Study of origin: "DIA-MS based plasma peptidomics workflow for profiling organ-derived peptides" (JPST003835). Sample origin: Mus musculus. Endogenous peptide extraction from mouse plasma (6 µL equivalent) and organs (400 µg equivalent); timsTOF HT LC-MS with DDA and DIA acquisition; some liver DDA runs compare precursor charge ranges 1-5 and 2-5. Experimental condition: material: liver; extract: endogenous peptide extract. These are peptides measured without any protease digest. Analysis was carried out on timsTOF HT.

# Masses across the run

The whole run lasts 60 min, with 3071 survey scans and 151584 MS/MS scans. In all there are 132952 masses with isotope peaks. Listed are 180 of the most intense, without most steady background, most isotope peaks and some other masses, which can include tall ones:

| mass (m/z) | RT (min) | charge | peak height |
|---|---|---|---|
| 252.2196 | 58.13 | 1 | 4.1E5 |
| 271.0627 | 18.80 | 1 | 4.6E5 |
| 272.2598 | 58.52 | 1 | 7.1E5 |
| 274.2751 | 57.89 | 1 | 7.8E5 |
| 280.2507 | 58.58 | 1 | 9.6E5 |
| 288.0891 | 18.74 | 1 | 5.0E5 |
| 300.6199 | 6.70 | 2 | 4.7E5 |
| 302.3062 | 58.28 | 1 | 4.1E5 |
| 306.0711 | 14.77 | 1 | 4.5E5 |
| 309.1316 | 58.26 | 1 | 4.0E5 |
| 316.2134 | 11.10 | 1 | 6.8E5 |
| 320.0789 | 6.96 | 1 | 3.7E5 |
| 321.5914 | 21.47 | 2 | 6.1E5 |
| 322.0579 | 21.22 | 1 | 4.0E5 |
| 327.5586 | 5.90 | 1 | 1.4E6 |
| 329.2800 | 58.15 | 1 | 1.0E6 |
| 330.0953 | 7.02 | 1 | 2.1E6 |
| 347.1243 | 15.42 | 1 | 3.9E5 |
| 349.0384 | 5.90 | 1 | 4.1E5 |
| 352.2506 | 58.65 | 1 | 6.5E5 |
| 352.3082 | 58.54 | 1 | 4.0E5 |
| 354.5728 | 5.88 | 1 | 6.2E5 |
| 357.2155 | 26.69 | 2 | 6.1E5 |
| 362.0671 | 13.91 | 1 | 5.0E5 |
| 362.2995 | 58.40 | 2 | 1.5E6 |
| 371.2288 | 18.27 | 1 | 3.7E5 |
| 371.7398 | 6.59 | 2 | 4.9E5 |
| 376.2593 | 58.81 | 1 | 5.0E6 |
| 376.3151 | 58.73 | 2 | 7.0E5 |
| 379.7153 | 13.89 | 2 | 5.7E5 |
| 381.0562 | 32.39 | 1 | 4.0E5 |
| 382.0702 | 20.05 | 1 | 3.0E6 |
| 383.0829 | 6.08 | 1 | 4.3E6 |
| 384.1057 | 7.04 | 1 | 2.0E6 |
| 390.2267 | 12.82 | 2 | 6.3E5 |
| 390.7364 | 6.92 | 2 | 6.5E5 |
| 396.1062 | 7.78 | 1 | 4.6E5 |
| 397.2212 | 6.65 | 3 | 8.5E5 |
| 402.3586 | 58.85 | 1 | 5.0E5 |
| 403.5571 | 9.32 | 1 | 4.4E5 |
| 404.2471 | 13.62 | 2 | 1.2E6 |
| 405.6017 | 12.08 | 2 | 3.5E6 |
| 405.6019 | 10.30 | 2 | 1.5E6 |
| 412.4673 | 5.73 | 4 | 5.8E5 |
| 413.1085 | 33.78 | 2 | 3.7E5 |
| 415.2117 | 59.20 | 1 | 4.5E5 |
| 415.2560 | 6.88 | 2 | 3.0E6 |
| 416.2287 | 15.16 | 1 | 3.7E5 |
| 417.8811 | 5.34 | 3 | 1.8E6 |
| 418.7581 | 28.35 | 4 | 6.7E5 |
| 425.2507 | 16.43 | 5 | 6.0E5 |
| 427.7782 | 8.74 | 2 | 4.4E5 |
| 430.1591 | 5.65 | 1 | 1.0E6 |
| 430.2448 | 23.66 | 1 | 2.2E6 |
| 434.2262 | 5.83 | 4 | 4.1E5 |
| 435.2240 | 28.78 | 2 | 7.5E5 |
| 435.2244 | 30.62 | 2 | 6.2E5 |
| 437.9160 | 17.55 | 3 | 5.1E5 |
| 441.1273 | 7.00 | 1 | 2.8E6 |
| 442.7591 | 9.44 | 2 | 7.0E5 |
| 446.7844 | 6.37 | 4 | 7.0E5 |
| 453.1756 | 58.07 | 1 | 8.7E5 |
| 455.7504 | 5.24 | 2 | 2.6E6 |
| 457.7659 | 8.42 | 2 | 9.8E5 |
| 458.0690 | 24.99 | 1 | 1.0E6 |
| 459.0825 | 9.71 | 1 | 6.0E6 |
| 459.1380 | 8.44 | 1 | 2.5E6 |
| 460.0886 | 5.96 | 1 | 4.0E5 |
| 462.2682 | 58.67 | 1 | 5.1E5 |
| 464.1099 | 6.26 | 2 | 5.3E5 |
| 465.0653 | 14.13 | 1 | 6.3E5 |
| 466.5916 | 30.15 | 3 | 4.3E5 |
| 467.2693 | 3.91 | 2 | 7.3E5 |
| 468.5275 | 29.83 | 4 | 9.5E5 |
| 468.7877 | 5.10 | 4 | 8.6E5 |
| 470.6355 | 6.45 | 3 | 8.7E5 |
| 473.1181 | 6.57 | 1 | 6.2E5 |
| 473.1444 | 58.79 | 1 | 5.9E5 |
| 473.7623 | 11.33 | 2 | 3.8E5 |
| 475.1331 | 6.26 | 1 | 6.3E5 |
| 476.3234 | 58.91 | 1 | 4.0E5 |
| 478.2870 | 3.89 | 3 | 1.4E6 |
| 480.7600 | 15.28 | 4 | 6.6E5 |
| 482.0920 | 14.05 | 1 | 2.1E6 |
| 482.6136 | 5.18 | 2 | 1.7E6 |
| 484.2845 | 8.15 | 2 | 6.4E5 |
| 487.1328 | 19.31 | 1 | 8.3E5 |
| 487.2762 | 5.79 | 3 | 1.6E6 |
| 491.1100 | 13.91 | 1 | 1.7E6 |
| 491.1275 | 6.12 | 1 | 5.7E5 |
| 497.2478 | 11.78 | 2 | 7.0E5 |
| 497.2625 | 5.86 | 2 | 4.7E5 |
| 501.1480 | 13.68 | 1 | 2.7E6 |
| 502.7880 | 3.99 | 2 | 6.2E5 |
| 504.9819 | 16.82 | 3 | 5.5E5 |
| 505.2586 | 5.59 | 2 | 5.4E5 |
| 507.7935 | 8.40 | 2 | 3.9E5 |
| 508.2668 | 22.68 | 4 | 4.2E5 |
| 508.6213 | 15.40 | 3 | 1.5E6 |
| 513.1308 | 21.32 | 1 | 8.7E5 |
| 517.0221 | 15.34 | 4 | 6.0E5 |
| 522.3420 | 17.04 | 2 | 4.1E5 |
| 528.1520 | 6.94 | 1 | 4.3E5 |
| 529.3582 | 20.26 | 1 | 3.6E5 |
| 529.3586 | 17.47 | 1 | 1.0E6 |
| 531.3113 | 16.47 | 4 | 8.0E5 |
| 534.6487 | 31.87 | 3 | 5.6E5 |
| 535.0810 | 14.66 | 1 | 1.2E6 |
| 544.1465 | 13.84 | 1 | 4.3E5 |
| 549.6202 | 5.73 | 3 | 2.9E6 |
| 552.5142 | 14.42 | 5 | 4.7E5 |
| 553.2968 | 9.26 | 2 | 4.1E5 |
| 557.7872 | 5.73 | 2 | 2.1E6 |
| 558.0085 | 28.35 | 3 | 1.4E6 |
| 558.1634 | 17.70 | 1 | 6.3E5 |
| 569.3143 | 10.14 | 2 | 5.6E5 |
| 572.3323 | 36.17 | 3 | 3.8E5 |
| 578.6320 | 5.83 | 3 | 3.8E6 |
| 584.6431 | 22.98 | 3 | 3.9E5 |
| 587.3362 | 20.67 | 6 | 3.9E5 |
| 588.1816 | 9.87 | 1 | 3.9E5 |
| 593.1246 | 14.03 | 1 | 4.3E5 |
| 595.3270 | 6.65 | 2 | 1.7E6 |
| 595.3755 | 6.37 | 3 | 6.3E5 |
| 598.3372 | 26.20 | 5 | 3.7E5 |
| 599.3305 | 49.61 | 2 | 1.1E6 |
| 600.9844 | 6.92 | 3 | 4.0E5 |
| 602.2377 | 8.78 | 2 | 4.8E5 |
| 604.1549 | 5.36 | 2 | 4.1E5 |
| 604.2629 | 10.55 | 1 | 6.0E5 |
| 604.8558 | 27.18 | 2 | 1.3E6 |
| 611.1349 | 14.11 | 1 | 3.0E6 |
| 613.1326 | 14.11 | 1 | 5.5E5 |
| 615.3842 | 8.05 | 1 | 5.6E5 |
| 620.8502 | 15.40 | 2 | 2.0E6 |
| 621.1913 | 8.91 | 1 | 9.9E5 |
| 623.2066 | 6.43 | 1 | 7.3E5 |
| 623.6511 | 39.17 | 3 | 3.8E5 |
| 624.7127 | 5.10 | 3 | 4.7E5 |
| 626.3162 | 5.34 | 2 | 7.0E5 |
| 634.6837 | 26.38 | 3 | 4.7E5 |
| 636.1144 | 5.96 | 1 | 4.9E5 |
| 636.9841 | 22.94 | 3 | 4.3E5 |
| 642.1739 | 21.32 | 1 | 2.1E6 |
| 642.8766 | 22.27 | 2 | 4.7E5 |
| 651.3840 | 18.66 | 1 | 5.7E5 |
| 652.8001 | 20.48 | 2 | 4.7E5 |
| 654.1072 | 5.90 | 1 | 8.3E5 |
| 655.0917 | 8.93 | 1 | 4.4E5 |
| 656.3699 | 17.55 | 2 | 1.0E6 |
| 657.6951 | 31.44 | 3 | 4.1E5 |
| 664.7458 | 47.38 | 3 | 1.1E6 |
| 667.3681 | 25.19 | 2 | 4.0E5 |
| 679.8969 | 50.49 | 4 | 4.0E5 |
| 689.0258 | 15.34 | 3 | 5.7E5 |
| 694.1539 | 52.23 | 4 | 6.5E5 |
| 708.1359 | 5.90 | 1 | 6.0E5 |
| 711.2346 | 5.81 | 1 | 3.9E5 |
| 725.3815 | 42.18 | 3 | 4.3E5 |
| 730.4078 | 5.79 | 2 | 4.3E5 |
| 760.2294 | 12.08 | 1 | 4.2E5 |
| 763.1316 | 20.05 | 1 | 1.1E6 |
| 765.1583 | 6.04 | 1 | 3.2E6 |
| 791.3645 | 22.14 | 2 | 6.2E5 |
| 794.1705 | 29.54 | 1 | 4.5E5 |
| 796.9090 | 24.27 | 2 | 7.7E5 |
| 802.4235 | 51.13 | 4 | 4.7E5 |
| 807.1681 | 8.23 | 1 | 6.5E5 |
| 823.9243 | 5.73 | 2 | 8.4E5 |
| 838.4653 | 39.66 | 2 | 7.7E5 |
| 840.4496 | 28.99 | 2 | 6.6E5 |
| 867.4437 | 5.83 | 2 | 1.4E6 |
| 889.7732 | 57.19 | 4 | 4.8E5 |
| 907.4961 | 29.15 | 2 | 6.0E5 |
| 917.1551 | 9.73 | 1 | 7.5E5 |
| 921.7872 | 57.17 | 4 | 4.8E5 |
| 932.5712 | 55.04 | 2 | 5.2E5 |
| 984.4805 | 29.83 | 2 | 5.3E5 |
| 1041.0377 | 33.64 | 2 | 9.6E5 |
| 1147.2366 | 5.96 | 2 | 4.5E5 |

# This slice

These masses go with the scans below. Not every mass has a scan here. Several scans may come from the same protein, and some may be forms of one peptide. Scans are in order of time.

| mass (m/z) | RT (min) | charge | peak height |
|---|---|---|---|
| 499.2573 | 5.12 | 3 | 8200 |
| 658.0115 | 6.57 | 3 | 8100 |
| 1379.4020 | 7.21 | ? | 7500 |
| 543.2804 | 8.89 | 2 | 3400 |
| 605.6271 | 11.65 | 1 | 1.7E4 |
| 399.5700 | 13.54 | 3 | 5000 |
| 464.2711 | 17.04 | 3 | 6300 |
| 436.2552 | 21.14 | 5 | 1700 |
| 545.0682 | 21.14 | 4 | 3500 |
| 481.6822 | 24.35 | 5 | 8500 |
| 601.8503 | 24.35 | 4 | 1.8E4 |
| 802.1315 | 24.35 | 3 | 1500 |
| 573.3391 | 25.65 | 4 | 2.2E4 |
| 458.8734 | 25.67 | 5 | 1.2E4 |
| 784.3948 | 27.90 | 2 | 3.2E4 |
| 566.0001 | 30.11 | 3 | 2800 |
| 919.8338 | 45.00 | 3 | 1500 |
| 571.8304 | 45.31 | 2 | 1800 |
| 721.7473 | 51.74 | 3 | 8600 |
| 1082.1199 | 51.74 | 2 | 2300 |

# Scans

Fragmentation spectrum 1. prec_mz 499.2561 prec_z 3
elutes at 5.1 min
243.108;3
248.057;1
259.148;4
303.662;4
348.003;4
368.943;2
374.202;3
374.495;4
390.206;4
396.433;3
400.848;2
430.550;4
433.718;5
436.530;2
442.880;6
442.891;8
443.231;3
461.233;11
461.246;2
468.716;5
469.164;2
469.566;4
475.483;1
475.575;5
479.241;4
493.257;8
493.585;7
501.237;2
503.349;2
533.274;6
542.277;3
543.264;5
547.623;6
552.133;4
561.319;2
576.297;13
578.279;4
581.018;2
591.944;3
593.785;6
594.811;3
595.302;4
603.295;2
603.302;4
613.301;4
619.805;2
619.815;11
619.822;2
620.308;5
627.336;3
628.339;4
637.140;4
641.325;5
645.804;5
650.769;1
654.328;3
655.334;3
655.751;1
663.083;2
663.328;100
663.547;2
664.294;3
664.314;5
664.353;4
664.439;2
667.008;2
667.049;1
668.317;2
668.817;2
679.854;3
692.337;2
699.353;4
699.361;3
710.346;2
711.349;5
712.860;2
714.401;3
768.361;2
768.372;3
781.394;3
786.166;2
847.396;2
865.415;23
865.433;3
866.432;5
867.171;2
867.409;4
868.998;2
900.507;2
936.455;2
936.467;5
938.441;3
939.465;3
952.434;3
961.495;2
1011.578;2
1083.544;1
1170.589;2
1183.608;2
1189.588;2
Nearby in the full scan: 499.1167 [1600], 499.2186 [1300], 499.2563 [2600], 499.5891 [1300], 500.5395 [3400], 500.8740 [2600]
Interpreted peaks: 243.108 is y2 +SH, 711.349 is y6, 768.361 is y7 +G, 865.415 is y8 +P, 936.455 is y9 +A, 576.297 is y11++ +SK, 619.805 is y12++ +S, 663.328 is y13++ +S, 712.860 is y14++ +V, 475.575 is y14+++, 627.336 is b13++, 469.164 is y4-NH3, 847.396 is y8-H2O, 654.328 is y13-H2O++, 865.433 is b10-NH3, 493.257 is p-H2O+++, 493.585 is p-NH3+++, 374.202 is internal SSKA
Putative peptide: AVSSSKAPGPKQDSH (99%)

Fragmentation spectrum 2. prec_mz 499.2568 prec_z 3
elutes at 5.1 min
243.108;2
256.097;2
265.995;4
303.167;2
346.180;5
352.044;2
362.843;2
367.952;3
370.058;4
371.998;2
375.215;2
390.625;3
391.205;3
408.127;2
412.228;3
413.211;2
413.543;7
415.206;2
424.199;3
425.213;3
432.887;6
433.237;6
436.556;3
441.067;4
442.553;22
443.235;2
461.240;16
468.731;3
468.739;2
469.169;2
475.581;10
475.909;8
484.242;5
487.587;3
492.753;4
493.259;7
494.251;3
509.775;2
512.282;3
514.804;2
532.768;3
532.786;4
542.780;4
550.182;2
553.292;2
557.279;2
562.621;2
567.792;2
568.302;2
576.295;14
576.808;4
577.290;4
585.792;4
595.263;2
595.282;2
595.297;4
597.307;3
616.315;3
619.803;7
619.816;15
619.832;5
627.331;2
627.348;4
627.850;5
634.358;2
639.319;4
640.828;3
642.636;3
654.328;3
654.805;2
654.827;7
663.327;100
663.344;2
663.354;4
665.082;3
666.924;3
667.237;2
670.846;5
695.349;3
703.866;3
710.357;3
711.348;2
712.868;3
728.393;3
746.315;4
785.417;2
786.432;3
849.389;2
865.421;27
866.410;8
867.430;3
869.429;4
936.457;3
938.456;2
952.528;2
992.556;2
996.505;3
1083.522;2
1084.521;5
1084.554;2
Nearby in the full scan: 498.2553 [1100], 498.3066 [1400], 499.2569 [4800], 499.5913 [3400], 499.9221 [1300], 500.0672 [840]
The same precursor as scan 1 and at about the same time. The peaks in common include that scan's y6, y8, y9, y11++, y12++, y13++, y14++ and y14+++.
Interpreted peaks: 243.108 is y2 +SH, 711.348 is y6, 865.421 is y8 +PG, 936.457 is y9 +A, 468.731 is y9++, 532.786 is y10++ +K, 576.295 is y11++ +S, 619.816 is y12++ +S, 413.543 is y12+++, 663.327 is y13++ +S, 442.553 is y13+++, 712.868 is y14++ +V, 475.581 is y14+++, 728.393 is b8, 785.417 is b9 +G, 627.331 is b13++, 670.846 is b14++ +S, 469.169 is y4-NH3, 567.792 is y11-NH3++, 654.328 is y13-H2O++, 654.805 is y13-NH3++, 703.866 is y14-H2O++, 992.556 is b11-H2O, 493.259 is p-H2O+++, 303.167 is internal SSK
Putative peptide: AVSSSKAPGPKQDSH (99%)

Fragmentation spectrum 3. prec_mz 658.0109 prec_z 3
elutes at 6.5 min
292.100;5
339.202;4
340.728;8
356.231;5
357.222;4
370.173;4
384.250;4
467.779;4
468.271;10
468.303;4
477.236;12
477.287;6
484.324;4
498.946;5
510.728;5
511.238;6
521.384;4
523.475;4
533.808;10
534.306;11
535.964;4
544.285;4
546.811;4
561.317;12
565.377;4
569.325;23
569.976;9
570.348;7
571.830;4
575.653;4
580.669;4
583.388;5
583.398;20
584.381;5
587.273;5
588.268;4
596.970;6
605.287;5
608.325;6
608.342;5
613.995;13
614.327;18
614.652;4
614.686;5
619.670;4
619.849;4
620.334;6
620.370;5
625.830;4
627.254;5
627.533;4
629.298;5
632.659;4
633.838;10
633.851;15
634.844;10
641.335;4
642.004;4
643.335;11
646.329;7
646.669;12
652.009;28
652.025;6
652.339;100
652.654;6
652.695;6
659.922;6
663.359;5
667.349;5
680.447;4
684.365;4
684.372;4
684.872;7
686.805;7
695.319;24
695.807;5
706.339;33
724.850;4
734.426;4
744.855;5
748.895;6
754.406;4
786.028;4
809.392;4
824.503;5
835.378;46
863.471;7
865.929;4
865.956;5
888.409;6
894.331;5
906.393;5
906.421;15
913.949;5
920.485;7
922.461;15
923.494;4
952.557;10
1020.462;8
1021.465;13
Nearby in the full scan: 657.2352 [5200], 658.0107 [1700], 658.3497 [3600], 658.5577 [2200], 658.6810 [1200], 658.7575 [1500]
Interpreted peaks: 477.236 is y4, 605.287 is y5 +Q, 706.339 is y6 +T, 835.378 is y7 +E, 906.421 is y8 +A, 1020.462 is y9 +N, 510.728 is y9++, 695.319 is y13++, 744.855 is y14++ +V, 922.461 is y17++ +NLK, 356.231 is b3 +KNL, 484.324 is b4 +K, 583.388 is b5 +V, 680.447 is b6 +P, 340.728 is b6++, 384.250 is b7++ +S, 824.503 is b8 +G, 952.557 is b9 +Q, 533.808 is b10++ +N, 569.325 is b11++ +A, 633.838 is b12++ +E, 684.365 is b13++ +T, 920.485 is b17++, 587.273 is y5-H2O, 588.268 is y5-NH3, 888.409 is y8-H2O, 686.805 is y13-NH3++, 913.949 is y17-NH3++, 339.202 is b3-NH3, 565.377 is b5-H2O, 467.779 is b9-H2O++, 468.271 is b9-NH3++, 652.009 is p-H2O+++, 652.339 is p-NH3+++, 370.173 is internal PSGQ, 534.306 is b10++ isotope
Putative peptide: KNLKVPSGQNAETQKTDN (99%)

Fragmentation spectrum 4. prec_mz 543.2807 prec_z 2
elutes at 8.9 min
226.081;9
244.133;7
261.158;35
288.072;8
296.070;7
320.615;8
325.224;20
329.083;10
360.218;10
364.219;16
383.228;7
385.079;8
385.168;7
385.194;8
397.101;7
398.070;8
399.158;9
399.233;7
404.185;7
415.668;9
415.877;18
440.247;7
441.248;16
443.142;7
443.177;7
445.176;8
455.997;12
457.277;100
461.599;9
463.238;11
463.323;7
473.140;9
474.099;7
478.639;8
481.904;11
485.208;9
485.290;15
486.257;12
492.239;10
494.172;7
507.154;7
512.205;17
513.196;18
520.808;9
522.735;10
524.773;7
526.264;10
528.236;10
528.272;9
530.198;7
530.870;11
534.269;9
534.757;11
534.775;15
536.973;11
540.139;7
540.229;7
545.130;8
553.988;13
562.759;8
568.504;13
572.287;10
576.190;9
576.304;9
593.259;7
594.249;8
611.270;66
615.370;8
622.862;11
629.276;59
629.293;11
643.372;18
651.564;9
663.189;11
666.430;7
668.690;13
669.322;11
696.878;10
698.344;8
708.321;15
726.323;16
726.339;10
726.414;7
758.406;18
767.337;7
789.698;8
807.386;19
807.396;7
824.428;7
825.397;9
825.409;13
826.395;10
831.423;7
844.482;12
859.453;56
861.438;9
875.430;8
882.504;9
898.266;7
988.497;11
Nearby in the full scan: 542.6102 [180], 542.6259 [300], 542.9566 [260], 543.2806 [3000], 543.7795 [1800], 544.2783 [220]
Interpreted peaks: 261.158 is y2 +KN, 360.218 is y3 +V, 457.277 is y4 +P, 643.372 is y6 +SV, 758.406 is y7 +D, 859.453 is y8 +T, 988.497 is y9 +E, 443.177 is b4, 629.276 is b6 +SV, 726.323 is b7 +P, 825.397 is b8 +V, 244.133 is y2-NH3, 440.247 is y4-NH3, 512.205 is b5-H2O, 611.270 is b6-H2O, 708.321 is b7-H2O, 807.386 is b8-H2O, 534.269 is p-H2O++, 534.757 is p-NH3++, 325.224 is internal PVK, 383.228 is internal SVPV
Putative peptide: PETDSVPVKN (99%)

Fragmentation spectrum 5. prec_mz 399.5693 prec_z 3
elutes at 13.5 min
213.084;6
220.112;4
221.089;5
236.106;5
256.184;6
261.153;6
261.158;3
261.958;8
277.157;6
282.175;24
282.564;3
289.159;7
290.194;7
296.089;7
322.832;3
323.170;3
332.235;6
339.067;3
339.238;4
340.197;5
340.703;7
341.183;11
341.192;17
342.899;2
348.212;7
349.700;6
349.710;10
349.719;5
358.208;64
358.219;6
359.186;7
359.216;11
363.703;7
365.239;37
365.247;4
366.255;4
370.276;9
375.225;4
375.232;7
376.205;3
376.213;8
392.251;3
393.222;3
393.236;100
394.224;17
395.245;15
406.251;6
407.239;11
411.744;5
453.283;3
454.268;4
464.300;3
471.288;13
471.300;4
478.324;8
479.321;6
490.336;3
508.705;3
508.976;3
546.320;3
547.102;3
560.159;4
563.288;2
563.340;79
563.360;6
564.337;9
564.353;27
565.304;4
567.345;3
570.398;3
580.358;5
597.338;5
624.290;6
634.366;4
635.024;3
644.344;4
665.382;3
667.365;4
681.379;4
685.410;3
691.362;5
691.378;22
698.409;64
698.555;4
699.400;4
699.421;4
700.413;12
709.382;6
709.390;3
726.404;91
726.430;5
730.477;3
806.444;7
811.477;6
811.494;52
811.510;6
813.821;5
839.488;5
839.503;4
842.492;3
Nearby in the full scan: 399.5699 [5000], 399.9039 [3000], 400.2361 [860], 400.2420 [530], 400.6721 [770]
Interpreted peaks: 261.158 is y2 +NK, 358.208 is y3 +P, 471.288 is y4 +L, 691.378 is y6 +GY, 393.236 is b3 +RVH, 563.340 is b5 +IG, 282.175 is b5++, 726.404 is b6 +Y, 363.703 is b6++, 839.488 is b7 +L, 340.197 is y3-H2O, 341.183 is y3-NH3, 453.283 is y4-H2O, 454.268 is y4-NH3, 394.224 is y7-NH3++, 375.225 is b3-H2O, 376.213 is b3-NH3, 546.320 is b5-NH3, 709.382 is b6-NH3, 365.239 is a3, 698.409 is a6, 811.494 is a7, 407.239 is internal VHIG
Putative peptide: RVHIGYLPNK (99%)

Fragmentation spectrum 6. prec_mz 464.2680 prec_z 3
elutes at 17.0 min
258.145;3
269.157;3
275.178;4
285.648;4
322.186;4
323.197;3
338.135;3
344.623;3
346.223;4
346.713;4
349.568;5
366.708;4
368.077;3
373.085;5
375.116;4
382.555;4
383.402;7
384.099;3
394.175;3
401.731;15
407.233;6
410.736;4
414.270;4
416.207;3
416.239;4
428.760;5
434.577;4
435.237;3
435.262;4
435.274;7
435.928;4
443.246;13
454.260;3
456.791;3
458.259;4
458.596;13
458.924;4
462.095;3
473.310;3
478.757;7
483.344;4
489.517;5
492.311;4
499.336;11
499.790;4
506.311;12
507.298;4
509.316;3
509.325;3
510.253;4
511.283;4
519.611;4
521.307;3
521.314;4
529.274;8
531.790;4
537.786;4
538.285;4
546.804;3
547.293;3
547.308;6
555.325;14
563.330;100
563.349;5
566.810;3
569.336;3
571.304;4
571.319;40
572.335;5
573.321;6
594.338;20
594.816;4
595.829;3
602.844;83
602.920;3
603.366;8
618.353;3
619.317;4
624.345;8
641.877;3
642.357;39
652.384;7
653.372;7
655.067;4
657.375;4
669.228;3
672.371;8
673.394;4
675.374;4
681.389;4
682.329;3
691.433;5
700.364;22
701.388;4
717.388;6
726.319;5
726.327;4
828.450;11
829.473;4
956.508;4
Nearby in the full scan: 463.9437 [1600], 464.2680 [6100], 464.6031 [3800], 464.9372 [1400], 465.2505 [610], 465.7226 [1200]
Interpreted peaks: 322.186 is y2 +FR, 435.274 is y3 +L, 506.311 is y4 +A, 563.330 is y5 +G, 691.433 is y6 +K, 346.223 is y6++, 410.736 is y7++ +E, 602.844 is y10++ +LRD, 652.384 is y11++ +V, 571.319 is b5, 700.364 is b6 +E, 828.450 is b7 +K, 443.246 is b8++ +G, 956.508 is b9 +A, 478.757 is b9++, 401.731 is y7-H2O++, 537.786 is y9-NH3++, 594.338 is y10-NH3++, 672.371 is a6, 458.259 is p-H2O+++, 458.596 is p-NH3+++, 258.145 is internal EK, 529.274 is internal RDEK, 538.285 is y9-NH3++ isotope
Putative peptide: SVLRDEKGALFR (99%)

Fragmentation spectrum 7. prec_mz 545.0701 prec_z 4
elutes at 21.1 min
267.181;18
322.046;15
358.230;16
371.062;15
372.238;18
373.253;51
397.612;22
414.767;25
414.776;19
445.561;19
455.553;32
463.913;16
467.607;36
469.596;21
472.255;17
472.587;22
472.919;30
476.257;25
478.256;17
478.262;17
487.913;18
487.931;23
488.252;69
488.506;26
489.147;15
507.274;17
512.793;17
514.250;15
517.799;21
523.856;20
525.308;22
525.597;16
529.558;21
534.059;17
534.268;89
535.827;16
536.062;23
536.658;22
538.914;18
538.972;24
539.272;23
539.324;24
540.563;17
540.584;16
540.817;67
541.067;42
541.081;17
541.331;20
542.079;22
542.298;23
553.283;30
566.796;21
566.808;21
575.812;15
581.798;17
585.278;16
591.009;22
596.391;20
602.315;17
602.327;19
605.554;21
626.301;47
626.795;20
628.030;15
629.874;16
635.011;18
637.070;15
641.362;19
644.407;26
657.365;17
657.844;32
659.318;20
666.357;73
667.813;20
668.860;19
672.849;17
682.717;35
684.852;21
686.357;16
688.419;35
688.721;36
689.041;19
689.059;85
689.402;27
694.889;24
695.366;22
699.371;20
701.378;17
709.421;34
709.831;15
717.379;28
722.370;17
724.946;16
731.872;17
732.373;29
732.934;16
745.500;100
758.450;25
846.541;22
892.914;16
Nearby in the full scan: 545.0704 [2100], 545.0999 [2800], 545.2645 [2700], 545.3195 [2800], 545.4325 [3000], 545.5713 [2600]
Interpreted peaks: 745.500 is y6, 373.253 is y6++, 846.541 is y7 +T, 758.450 is y13++, 641.362 is y16+++ +YDK, 534.268 is b4, 566.796 is b9++, 602.315 is b10++ +A, 666.357 is b11++ +K, 478.256 is b12+++ +T, 591.009 is b15+++ +PLK, 682.717 is b17+++ +KF, 414.767 is y7-H2O++, 657.844 is b11-NH3++, 540.563 is p-H2O++++, 540.817 is p-NH3++++, 541.067 is p-NH3++++ isotope
Putative peptide: RVYDKVQNEAKTPLKKFL (99%)

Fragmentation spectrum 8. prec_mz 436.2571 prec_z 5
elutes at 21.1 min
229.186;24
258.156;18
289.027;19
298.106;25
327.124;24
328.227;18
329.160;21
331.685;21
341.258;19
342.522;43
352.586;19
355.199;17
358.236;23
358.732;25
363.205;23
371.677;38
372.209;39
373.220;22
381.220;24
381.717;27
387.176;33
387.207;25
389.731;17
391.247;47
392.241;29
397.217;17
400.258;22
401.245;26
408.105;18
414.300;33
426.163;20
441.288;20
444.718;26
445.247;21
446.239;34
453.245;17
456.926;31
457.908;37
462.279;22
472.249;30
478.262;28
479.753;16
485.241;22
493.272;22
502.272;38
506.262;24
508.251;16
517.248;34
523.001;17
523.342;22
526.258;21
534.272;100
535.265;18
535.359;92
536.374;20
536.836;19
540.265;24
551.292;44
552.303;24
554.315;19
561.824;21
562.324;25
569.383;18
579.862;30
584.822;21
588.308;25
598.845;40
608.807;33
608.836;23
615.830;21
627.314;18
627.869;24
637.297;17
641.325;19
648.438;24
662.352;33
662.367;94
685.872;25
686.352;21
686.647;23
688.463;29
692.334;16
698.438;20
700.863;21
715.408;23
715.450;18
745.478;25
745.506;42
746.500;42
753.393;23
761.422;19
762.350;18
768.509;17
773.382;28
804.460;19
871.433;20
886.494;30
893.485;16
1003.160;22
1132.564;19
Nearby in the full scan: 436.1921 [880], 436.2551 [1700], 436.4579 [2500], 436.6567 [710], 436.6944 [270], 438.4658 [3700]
The same neutral mass as scan 7, at another charge and at about the same time. The peaks in common include scan 7's b4, b12+++ and y6.
Interpreted peaks: 535.359 is y4, 648.438 is y5 +L, 745.506 is y6 +P, 523.342 is y9++ +AKT, 392.241 is y10+++ +E, 534.272 is b4, 662.367 is b5 +K, 331.685 is b5++, 761.422 is b6 +V, 381.220 is b6++, 445.247 is b7++ +Q, 502.272 is b8++ +N, 1132.564 is b9 +E, 478.262 is b12+++ +AKT, 517.248 is b4-NH3, 372.209 is b6-H2O++, 493.272 is b8-H2O++, 391.247 is a3, 506.262 is internal VYDK
Putative peptide: RVYDKVQNEAKTPLKKFL (99%)

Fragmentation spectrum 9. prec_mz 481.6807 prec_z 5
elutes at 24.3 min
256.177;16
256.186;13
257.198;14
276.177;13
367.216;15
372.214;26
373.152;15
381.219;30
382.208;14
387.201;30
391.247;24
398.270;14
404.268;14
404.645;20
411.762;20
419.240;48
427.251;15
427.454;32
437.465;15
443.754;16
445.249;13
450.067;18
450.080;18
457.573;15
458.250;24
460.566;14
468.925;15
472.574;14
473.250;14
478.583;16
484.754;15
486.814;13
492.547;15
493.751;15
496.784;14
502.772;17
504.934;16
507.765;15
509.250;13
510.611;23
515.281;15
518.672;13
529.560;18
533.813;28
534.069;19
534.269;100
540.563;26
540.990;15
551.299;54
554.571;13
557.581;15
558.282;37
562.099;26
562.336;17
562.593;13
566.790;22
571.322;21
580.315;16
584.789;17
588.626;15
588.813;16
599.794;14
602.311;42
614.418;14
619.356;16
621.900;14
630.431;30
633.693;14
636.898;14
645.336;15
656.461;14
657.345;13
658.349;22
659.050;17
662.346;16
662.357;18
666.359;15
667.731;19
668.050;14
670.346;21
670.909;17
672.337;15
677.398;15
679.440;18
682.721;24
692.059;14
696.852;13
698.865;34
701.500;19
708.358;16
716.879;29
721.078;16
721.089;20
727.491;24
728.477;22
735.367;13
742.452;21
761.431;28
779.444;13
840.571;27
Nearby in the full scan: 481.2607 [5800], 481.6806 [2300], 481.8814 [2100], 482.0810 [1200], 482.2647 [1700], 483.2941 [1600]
Relative to scan 7, the neutral mass is about 227.12 Da heavier. Shared peaks include that scan's b4, b9++, b10++, b11++ and b17+++. Moved by the same mass, divided by the ion's charge: that scan's y6++ to 486.814 (y8++ here).
Interpreted peaks: 486.814 is y8++, 636.898 is y11++ +AKT, 256.177 is b2 +RV, 419.240 is b3 +Y, 534.269 is b4 +D, 662.357 is b5 +K, 761.431 is b6 +V, 381.219 is b6++, 445.249 is b7++ +Q, 566.790 is b9++ +NE, 602.311 is b10++ +A, 666.359 is b11++ +K, 716.879 is b12++ +T, 510.611 is b13+++ +P, 633.693 is b16+++ +LKK, 682.721 is b17+++ +F, 645.336 is b5-NH3, 372.214 is b6-H2O++, 493.751 is b8-NH3++, 558.282 is b9-NH3++, 657.345 is b11-H2O++, 708.358 is b12-NH3++, 391.247 is a3, 404.268 is internal KKF, 727.491 is internal PLKKFL
Putative peptide: RVYDKVQNEAKTPLKKFLLN (99%)

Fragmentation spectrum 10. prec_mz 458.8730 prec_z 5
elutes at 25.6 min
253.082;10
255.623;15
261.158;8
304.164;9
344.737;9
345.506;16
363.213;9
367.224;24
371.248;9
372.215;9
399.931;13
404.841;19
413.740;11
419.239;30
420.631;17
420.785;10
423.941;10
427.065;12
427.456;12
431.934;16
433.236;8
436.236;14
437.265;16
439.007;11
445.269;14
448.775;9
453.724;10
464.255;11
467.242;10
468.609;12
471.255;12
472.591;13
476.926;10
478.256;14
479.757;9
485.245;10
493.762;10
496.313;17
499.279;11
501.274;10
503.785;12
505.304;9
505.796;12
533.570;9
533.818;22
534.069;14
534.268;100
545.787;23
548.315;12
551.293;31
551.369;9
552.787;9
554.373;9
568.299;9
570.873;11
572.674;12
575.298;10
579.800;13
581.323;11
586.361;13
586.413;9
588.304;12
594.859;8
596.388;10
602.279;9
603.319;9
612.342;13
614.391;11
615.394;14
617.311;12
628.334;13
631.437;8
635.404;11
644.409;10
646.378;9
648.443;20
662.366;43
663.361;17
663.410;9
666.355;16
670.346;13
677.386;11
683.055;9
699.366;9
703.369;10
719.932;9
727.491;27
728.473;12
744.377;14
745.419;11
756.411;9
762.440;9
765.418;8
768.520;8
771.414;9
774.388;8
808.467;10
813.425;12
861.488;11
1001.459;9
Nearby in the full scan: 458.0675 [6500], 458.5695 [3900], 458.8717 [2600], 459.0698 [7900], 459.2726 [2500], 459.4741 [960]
Relative to scan 7, this peptide measures about 113.08 Da heavier. The peaks in common include scan 7's b4, b11++ and b12+++.
Interpreted peaks: 648.443 is y5, 644.409 is y11++, 586.361 is y15+++, 419.239 is b3 +RVY, 534.268 is b4 +D, 662.366 is b5 +K, 666.355 is b11++, 478.256 is b12+++ +T, 570.873 is y10-H2O++, 635.404 is y11-H2O++, 372.215 is b6-H2O++, 493.762 is b8-NH3++, 471.255 is internal DKVQ, 727.491 is internal PLKKFL
Putative peptide: RVYDKVQNEAKTPLKKFLL (90%)

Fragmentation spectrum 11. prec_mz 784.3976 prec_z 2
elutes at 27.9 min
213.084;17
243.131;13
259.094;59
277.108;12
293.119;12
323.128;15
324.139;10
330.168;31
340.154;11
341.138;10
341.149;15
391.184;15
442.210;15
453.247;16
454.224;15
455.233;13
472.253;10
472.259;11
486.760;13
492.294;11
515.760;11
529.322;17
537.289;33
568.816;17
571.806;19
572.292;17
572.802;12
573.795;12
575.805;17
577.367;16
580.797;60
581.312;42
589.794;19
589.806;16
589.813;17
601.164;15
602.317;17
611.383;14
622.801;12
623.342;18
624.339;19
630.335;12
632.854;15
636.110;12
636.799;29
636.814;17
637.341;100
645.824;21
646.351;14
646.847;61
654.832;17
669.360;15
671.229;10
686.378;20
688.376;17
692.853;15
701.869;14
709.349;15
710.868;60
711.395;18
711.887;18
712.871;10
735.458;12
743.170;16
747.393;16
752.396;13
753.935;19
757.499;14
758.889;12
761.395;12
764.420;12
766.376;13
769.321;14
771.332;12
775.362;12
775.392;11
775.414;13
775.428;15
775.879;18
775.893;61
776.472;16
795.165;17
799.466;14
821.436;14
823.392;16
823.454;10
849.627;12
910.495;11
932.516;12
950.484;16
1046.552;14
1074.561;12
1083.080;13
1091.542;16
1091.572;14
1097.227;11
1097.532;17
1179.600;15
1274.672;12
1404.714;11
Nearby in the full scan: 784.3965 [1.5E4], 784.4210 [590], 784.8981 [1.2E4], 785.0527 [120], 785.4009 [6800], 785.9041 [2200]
Interpreted peaks: 769.321 is y6, 1097.532 is y9 +KSL, 686.378 is b6, 799.466 is b7 +L, 1091.572 is b9 +YE, 589.806 is b10++ +S, 646.351 is b11++ +I, 710.868 is b12++ +E, 259.094 is y2-H2O, 213.084 is b2-NH3, 341.149 is b3-NH3, 453.247 is b4-H2O, 454.224 is b4-NH3, 669.360 is b6-NH3, 537.289 is b9-H2O++, 580.797 is b10-H2O++, 1274.672 is b11-NH3, 637.341 is b11-H2O++, 701.869 is b12-H2O++, 775.392 is p-H2O++, 775.879 is p-NH3++, 330.168 is internal ESI
Putative peptide: QTQIKSLYESIEE (99%)

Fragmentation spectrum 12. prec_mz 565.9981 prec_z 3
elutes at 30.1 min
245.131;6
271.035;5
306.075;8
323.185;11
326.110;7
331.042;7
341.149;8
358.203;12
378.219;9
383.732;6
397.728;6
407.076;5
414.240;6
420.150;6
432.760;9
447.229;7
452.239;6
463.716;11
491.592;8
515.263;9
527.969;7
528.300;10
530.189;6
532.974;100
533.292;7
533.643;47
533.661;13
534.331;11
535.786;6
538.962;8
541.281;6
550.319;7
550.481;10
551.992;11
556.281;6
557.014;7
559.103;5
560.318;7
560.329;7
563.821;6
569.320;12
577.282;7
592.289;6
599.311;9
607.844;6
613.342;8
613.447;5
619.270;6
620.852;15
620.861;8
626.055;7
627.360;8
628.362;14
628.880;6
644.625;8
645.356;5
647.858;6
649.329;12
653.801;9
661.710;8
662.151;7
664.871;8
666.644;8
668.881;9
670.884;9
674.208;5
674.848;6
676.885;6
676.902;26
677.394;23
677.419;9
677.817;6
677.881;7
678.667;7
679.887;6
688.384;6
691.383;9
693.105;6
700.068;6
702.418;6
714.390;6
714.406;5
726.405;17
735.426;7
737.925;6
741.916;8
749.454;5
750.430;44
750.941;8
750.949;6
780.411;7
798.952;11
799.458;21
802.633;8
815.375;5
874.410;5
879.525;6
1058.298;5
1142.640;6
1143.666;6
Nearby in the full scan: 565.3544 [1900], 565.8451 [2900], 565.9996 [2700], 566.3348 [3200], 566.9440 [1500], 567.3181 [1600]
Compared with scan 5, the neutral mass is about 499.29 Da heavier. The peaks in common include scan 5's y3 and y6. Moved by the same mass, divided by the ion's charge: that scan's b6++ to 613.342 (b11++ here).
Interpreted peaks: 358.203 is y3 +PNK, 691.383 is y6 +GYL, 627.360 is y11++, 676.902 is y12++ +V, 750.430 is y13++ +F, 798.952 is y14++ +P, 532.974 is y14+++, 613.342 is b11++, 741.916 is y13-NH3++, 560.318 is p-NH3+++
Putative peptide: VPFVGRVHIGYLPNK (90%)

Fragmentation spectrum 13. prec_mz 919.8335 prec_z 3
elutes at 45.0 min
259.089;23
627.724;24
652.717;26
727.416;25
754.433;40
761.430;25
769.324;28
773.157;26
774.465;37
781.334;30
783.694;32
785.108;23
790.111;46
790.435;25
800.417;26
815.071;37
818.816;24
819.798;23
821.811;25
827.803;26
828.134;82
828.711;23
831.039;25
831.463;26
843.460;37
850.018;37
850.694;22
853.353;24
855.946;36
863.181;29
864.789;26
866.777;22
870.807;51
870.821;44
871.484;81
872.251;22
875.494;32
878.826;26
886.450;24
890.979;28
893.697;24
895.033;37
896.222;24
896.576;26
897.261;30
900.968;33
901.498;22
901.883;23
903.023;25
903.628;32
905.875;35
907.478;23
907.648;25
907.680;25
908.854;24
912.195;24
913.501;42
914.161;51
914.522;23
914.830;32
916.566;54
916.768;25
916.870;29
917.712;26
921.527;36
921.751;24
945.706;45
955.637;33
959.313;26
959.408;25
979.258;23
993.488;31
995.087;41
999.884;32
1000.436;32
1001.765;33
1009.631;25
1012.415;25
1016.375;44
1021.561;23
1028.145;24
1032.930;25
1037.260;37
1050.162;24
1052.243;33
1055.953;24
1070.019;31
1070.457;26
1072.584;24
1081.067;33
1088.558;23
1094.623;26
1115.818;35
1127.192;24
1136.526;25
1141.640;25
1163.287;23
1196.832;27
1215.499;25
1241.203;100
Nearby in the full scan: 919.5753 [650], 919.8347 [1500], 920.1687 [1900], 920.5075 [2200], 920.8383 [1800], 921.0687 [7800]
Interpreted peaks: 769.324 is y6, 896.576 is b8, 895.033 is b15++, 995.087 is b17++ +SL, 1241.203 is b21++, 259.089 is y2-H2O, 914.161 is p-NH3+++
Putative peptide: AKRVELAKFFQTQIKSLYESIEE (60%)

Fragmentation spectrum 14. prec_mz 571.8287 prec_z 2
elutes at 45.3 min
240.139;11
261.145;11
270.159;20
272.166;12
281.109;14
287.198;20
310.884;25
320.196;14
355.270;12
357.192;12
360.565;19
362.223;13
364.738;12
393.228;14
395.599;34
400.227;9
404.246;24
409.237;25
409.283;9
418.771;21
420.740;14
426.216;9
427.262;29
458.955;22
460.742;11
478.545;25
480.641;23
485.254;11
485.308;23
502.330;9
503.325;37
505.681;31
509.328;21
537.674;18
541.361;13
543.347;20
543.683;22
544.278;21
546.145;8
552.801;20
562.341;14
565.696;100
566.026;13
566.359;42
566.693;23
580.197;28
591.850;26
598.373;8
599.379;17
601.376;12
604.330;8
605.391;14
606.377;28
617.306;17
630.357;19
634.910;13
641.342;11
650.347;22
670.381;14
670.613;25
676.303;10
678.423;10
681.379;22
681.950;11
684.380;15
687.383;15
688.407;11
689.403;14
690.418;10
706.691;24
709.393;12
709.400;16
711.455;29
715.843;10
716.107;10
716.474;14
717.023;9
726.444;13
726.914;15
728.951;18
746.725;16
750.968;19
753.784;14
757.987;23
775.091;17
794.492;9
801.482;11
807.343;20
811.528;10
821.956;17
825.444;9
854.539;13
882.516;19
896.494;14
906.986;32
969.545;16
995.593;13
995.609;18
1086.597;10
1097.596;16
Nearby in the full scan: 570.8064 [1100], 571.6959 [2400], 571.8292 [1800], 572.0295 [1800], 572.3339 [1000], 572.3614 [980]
Interpreted peaks: 261.145 is y2 +LE, 502.330 is y4 +KL, 688.407 is y5 +W, 801.482 is y6 +L, 641.342 is b6, 882.516 is b8 +KL, 995.609 is b9 +L, 670.381 is y5-H2O, 969.545 is y8-NH3
Putative peptide: GVQGLWKLLE (85%)

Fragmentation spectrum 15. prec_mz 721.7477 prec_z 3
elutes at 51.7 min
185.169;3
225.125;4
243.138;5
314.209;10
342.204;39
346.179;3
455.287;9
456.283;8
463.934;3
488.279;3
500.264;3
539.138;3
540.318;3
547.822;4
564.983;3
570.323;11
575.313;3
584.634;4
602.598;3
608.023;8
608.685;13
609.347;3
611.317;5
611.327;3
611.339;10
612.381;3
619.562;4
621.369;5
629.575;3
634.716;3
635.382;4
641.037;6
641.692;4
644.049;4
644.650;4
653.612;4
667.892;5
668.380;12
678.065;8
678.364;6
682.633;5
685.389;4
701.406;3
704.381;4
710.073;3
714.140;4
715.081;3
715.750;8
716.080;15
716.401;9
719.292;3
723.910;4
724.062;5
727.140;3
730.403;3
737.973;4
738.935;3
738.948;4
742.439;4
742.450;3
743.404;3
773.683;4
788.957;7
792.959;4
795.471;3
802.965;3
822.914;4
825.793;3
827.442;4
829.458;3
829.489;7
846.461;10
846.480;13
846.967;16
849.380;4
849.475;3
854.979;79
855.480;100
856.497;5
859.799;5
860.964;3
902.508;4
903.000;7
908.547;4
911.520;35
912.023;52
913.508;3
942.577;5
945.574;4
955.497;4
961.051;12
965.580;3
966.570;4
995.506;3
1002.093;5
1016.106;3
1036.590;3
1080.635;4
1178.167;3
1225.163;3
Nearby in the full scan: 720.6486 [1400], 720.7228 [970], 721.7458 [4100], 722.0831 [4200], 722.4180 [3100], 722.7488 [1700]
Interpreted peaks: 716.401 is y6, 829.489 is y7 +L, 942.577 is y8 +I, 540.318 is y9++ +H, 854.979 is y14++, 911.520 is y15++ +I, 961.051 is y16++ +V, 641.037 is y16+++, 243.138 is b2 +(ac)-SL, 342.204 is b3 +V, 455.287 is b4 +I, 611.339 is b10++, 908.547 is b15++, 965.580 is b16++ +N, 1016.106 is b17++ +T, 846.461 is y14-NH3++, 902.508 is y15-H2O++, 903.000 is y15-NH3++, 225.125 is b2-H2O, 314.209 is a3, 715.750 is p-H2O+++, 716.080 is p-NH3+++, 846.967 is y14-NH3++ isotope, 855.480 is y14++ isotope, 912.023 is y15++ isotope
Putative peptide: (ac)-SLVIPEKFQHILRVLNTN (99%)

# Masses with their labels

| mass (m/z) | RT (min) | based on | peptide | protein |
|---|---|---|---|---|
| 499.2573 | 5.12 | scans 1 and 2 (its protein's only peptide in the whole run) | AVSSSKAPGPKQDSH | Itprid2 (rests on one peptide) |
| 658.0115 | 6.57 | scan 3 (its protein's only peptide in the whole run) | KNLKVPSGQNAETQKTDN | Naa50 (rests on one peptide) |
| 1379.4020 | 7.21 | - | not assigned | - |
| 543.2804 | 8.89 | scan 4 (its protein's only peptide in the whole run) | PETDSVPVKN | Iars2 (rests on one peptide) |
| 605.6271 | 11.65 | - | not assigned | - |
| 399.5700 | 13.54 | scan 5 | RVHIGYLPNK | Gch1 |
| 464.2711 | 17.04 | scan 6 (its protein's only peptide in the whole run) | SVLRDEKGALFR | Acot1 (or a close relative) (rests on one peptide) |
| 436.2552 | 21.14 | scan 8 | RVYDKVQNEAKTPLKKFL | Acsl5 |
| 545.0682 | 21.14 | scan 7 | RVYDKVQNEAKTPLKKFL | Acsl5 |
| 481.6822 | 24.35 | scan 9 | RVYDKVQNEAKTPLKKFLLN | Acsl5 |
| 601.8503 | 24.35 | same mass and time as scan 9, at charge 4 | RVYDKVQNEAKTPLKKFLLN | Acsl5 |
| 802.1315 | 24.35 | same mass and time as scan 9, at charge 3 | RVYDKVQNEAKTPLKKFLLN | Acsl5 |
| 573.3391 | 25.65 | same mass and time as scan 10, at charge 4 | RVYDKVQNEAKTPLKKFLL | Acsl5 |
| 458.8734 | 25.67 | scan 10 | RVYDKVQNEAKTPLKKFLL | Acsl5 |
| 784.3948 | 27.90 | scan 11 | QTQIKSLYESIEE | Acsl5 |
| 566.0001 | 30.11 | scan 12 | VPFVGRVHIGYLPNK | Gch1 |
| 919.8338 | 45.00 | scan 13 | AKRVELAKFFQTQIKSLYESIEE (uncertain) | Acsl5, if the peptide is right |
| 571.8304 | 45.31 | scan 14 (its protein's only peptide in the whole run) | GVQGLWKLLE | Ercc5 (rests on one peptide) |
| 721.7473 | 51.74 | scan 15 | (ac)-SLVIPEKFQHILRVLNTN | Rps18 |
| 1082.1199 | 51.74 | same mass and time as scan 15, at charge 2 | (ac)-SLVIPEKFQHILRVLNTN | Rps18 |

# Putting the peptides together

- Scans 5 and 12: 2 peptides of GTP cyclohydrolase 1 (Gch1, Q05915). These scans cover residues 137-151 of its 241 residues.
- Scans 7, 8, 9, 10 and 11: 4 peptides of Long-chain-fatty-acid--CoA ligase 5 (Acsl5, Q8JZR0). These scans cover residues 357-376 and 671-683 of its 683 residues. Scan 13 may belong here too.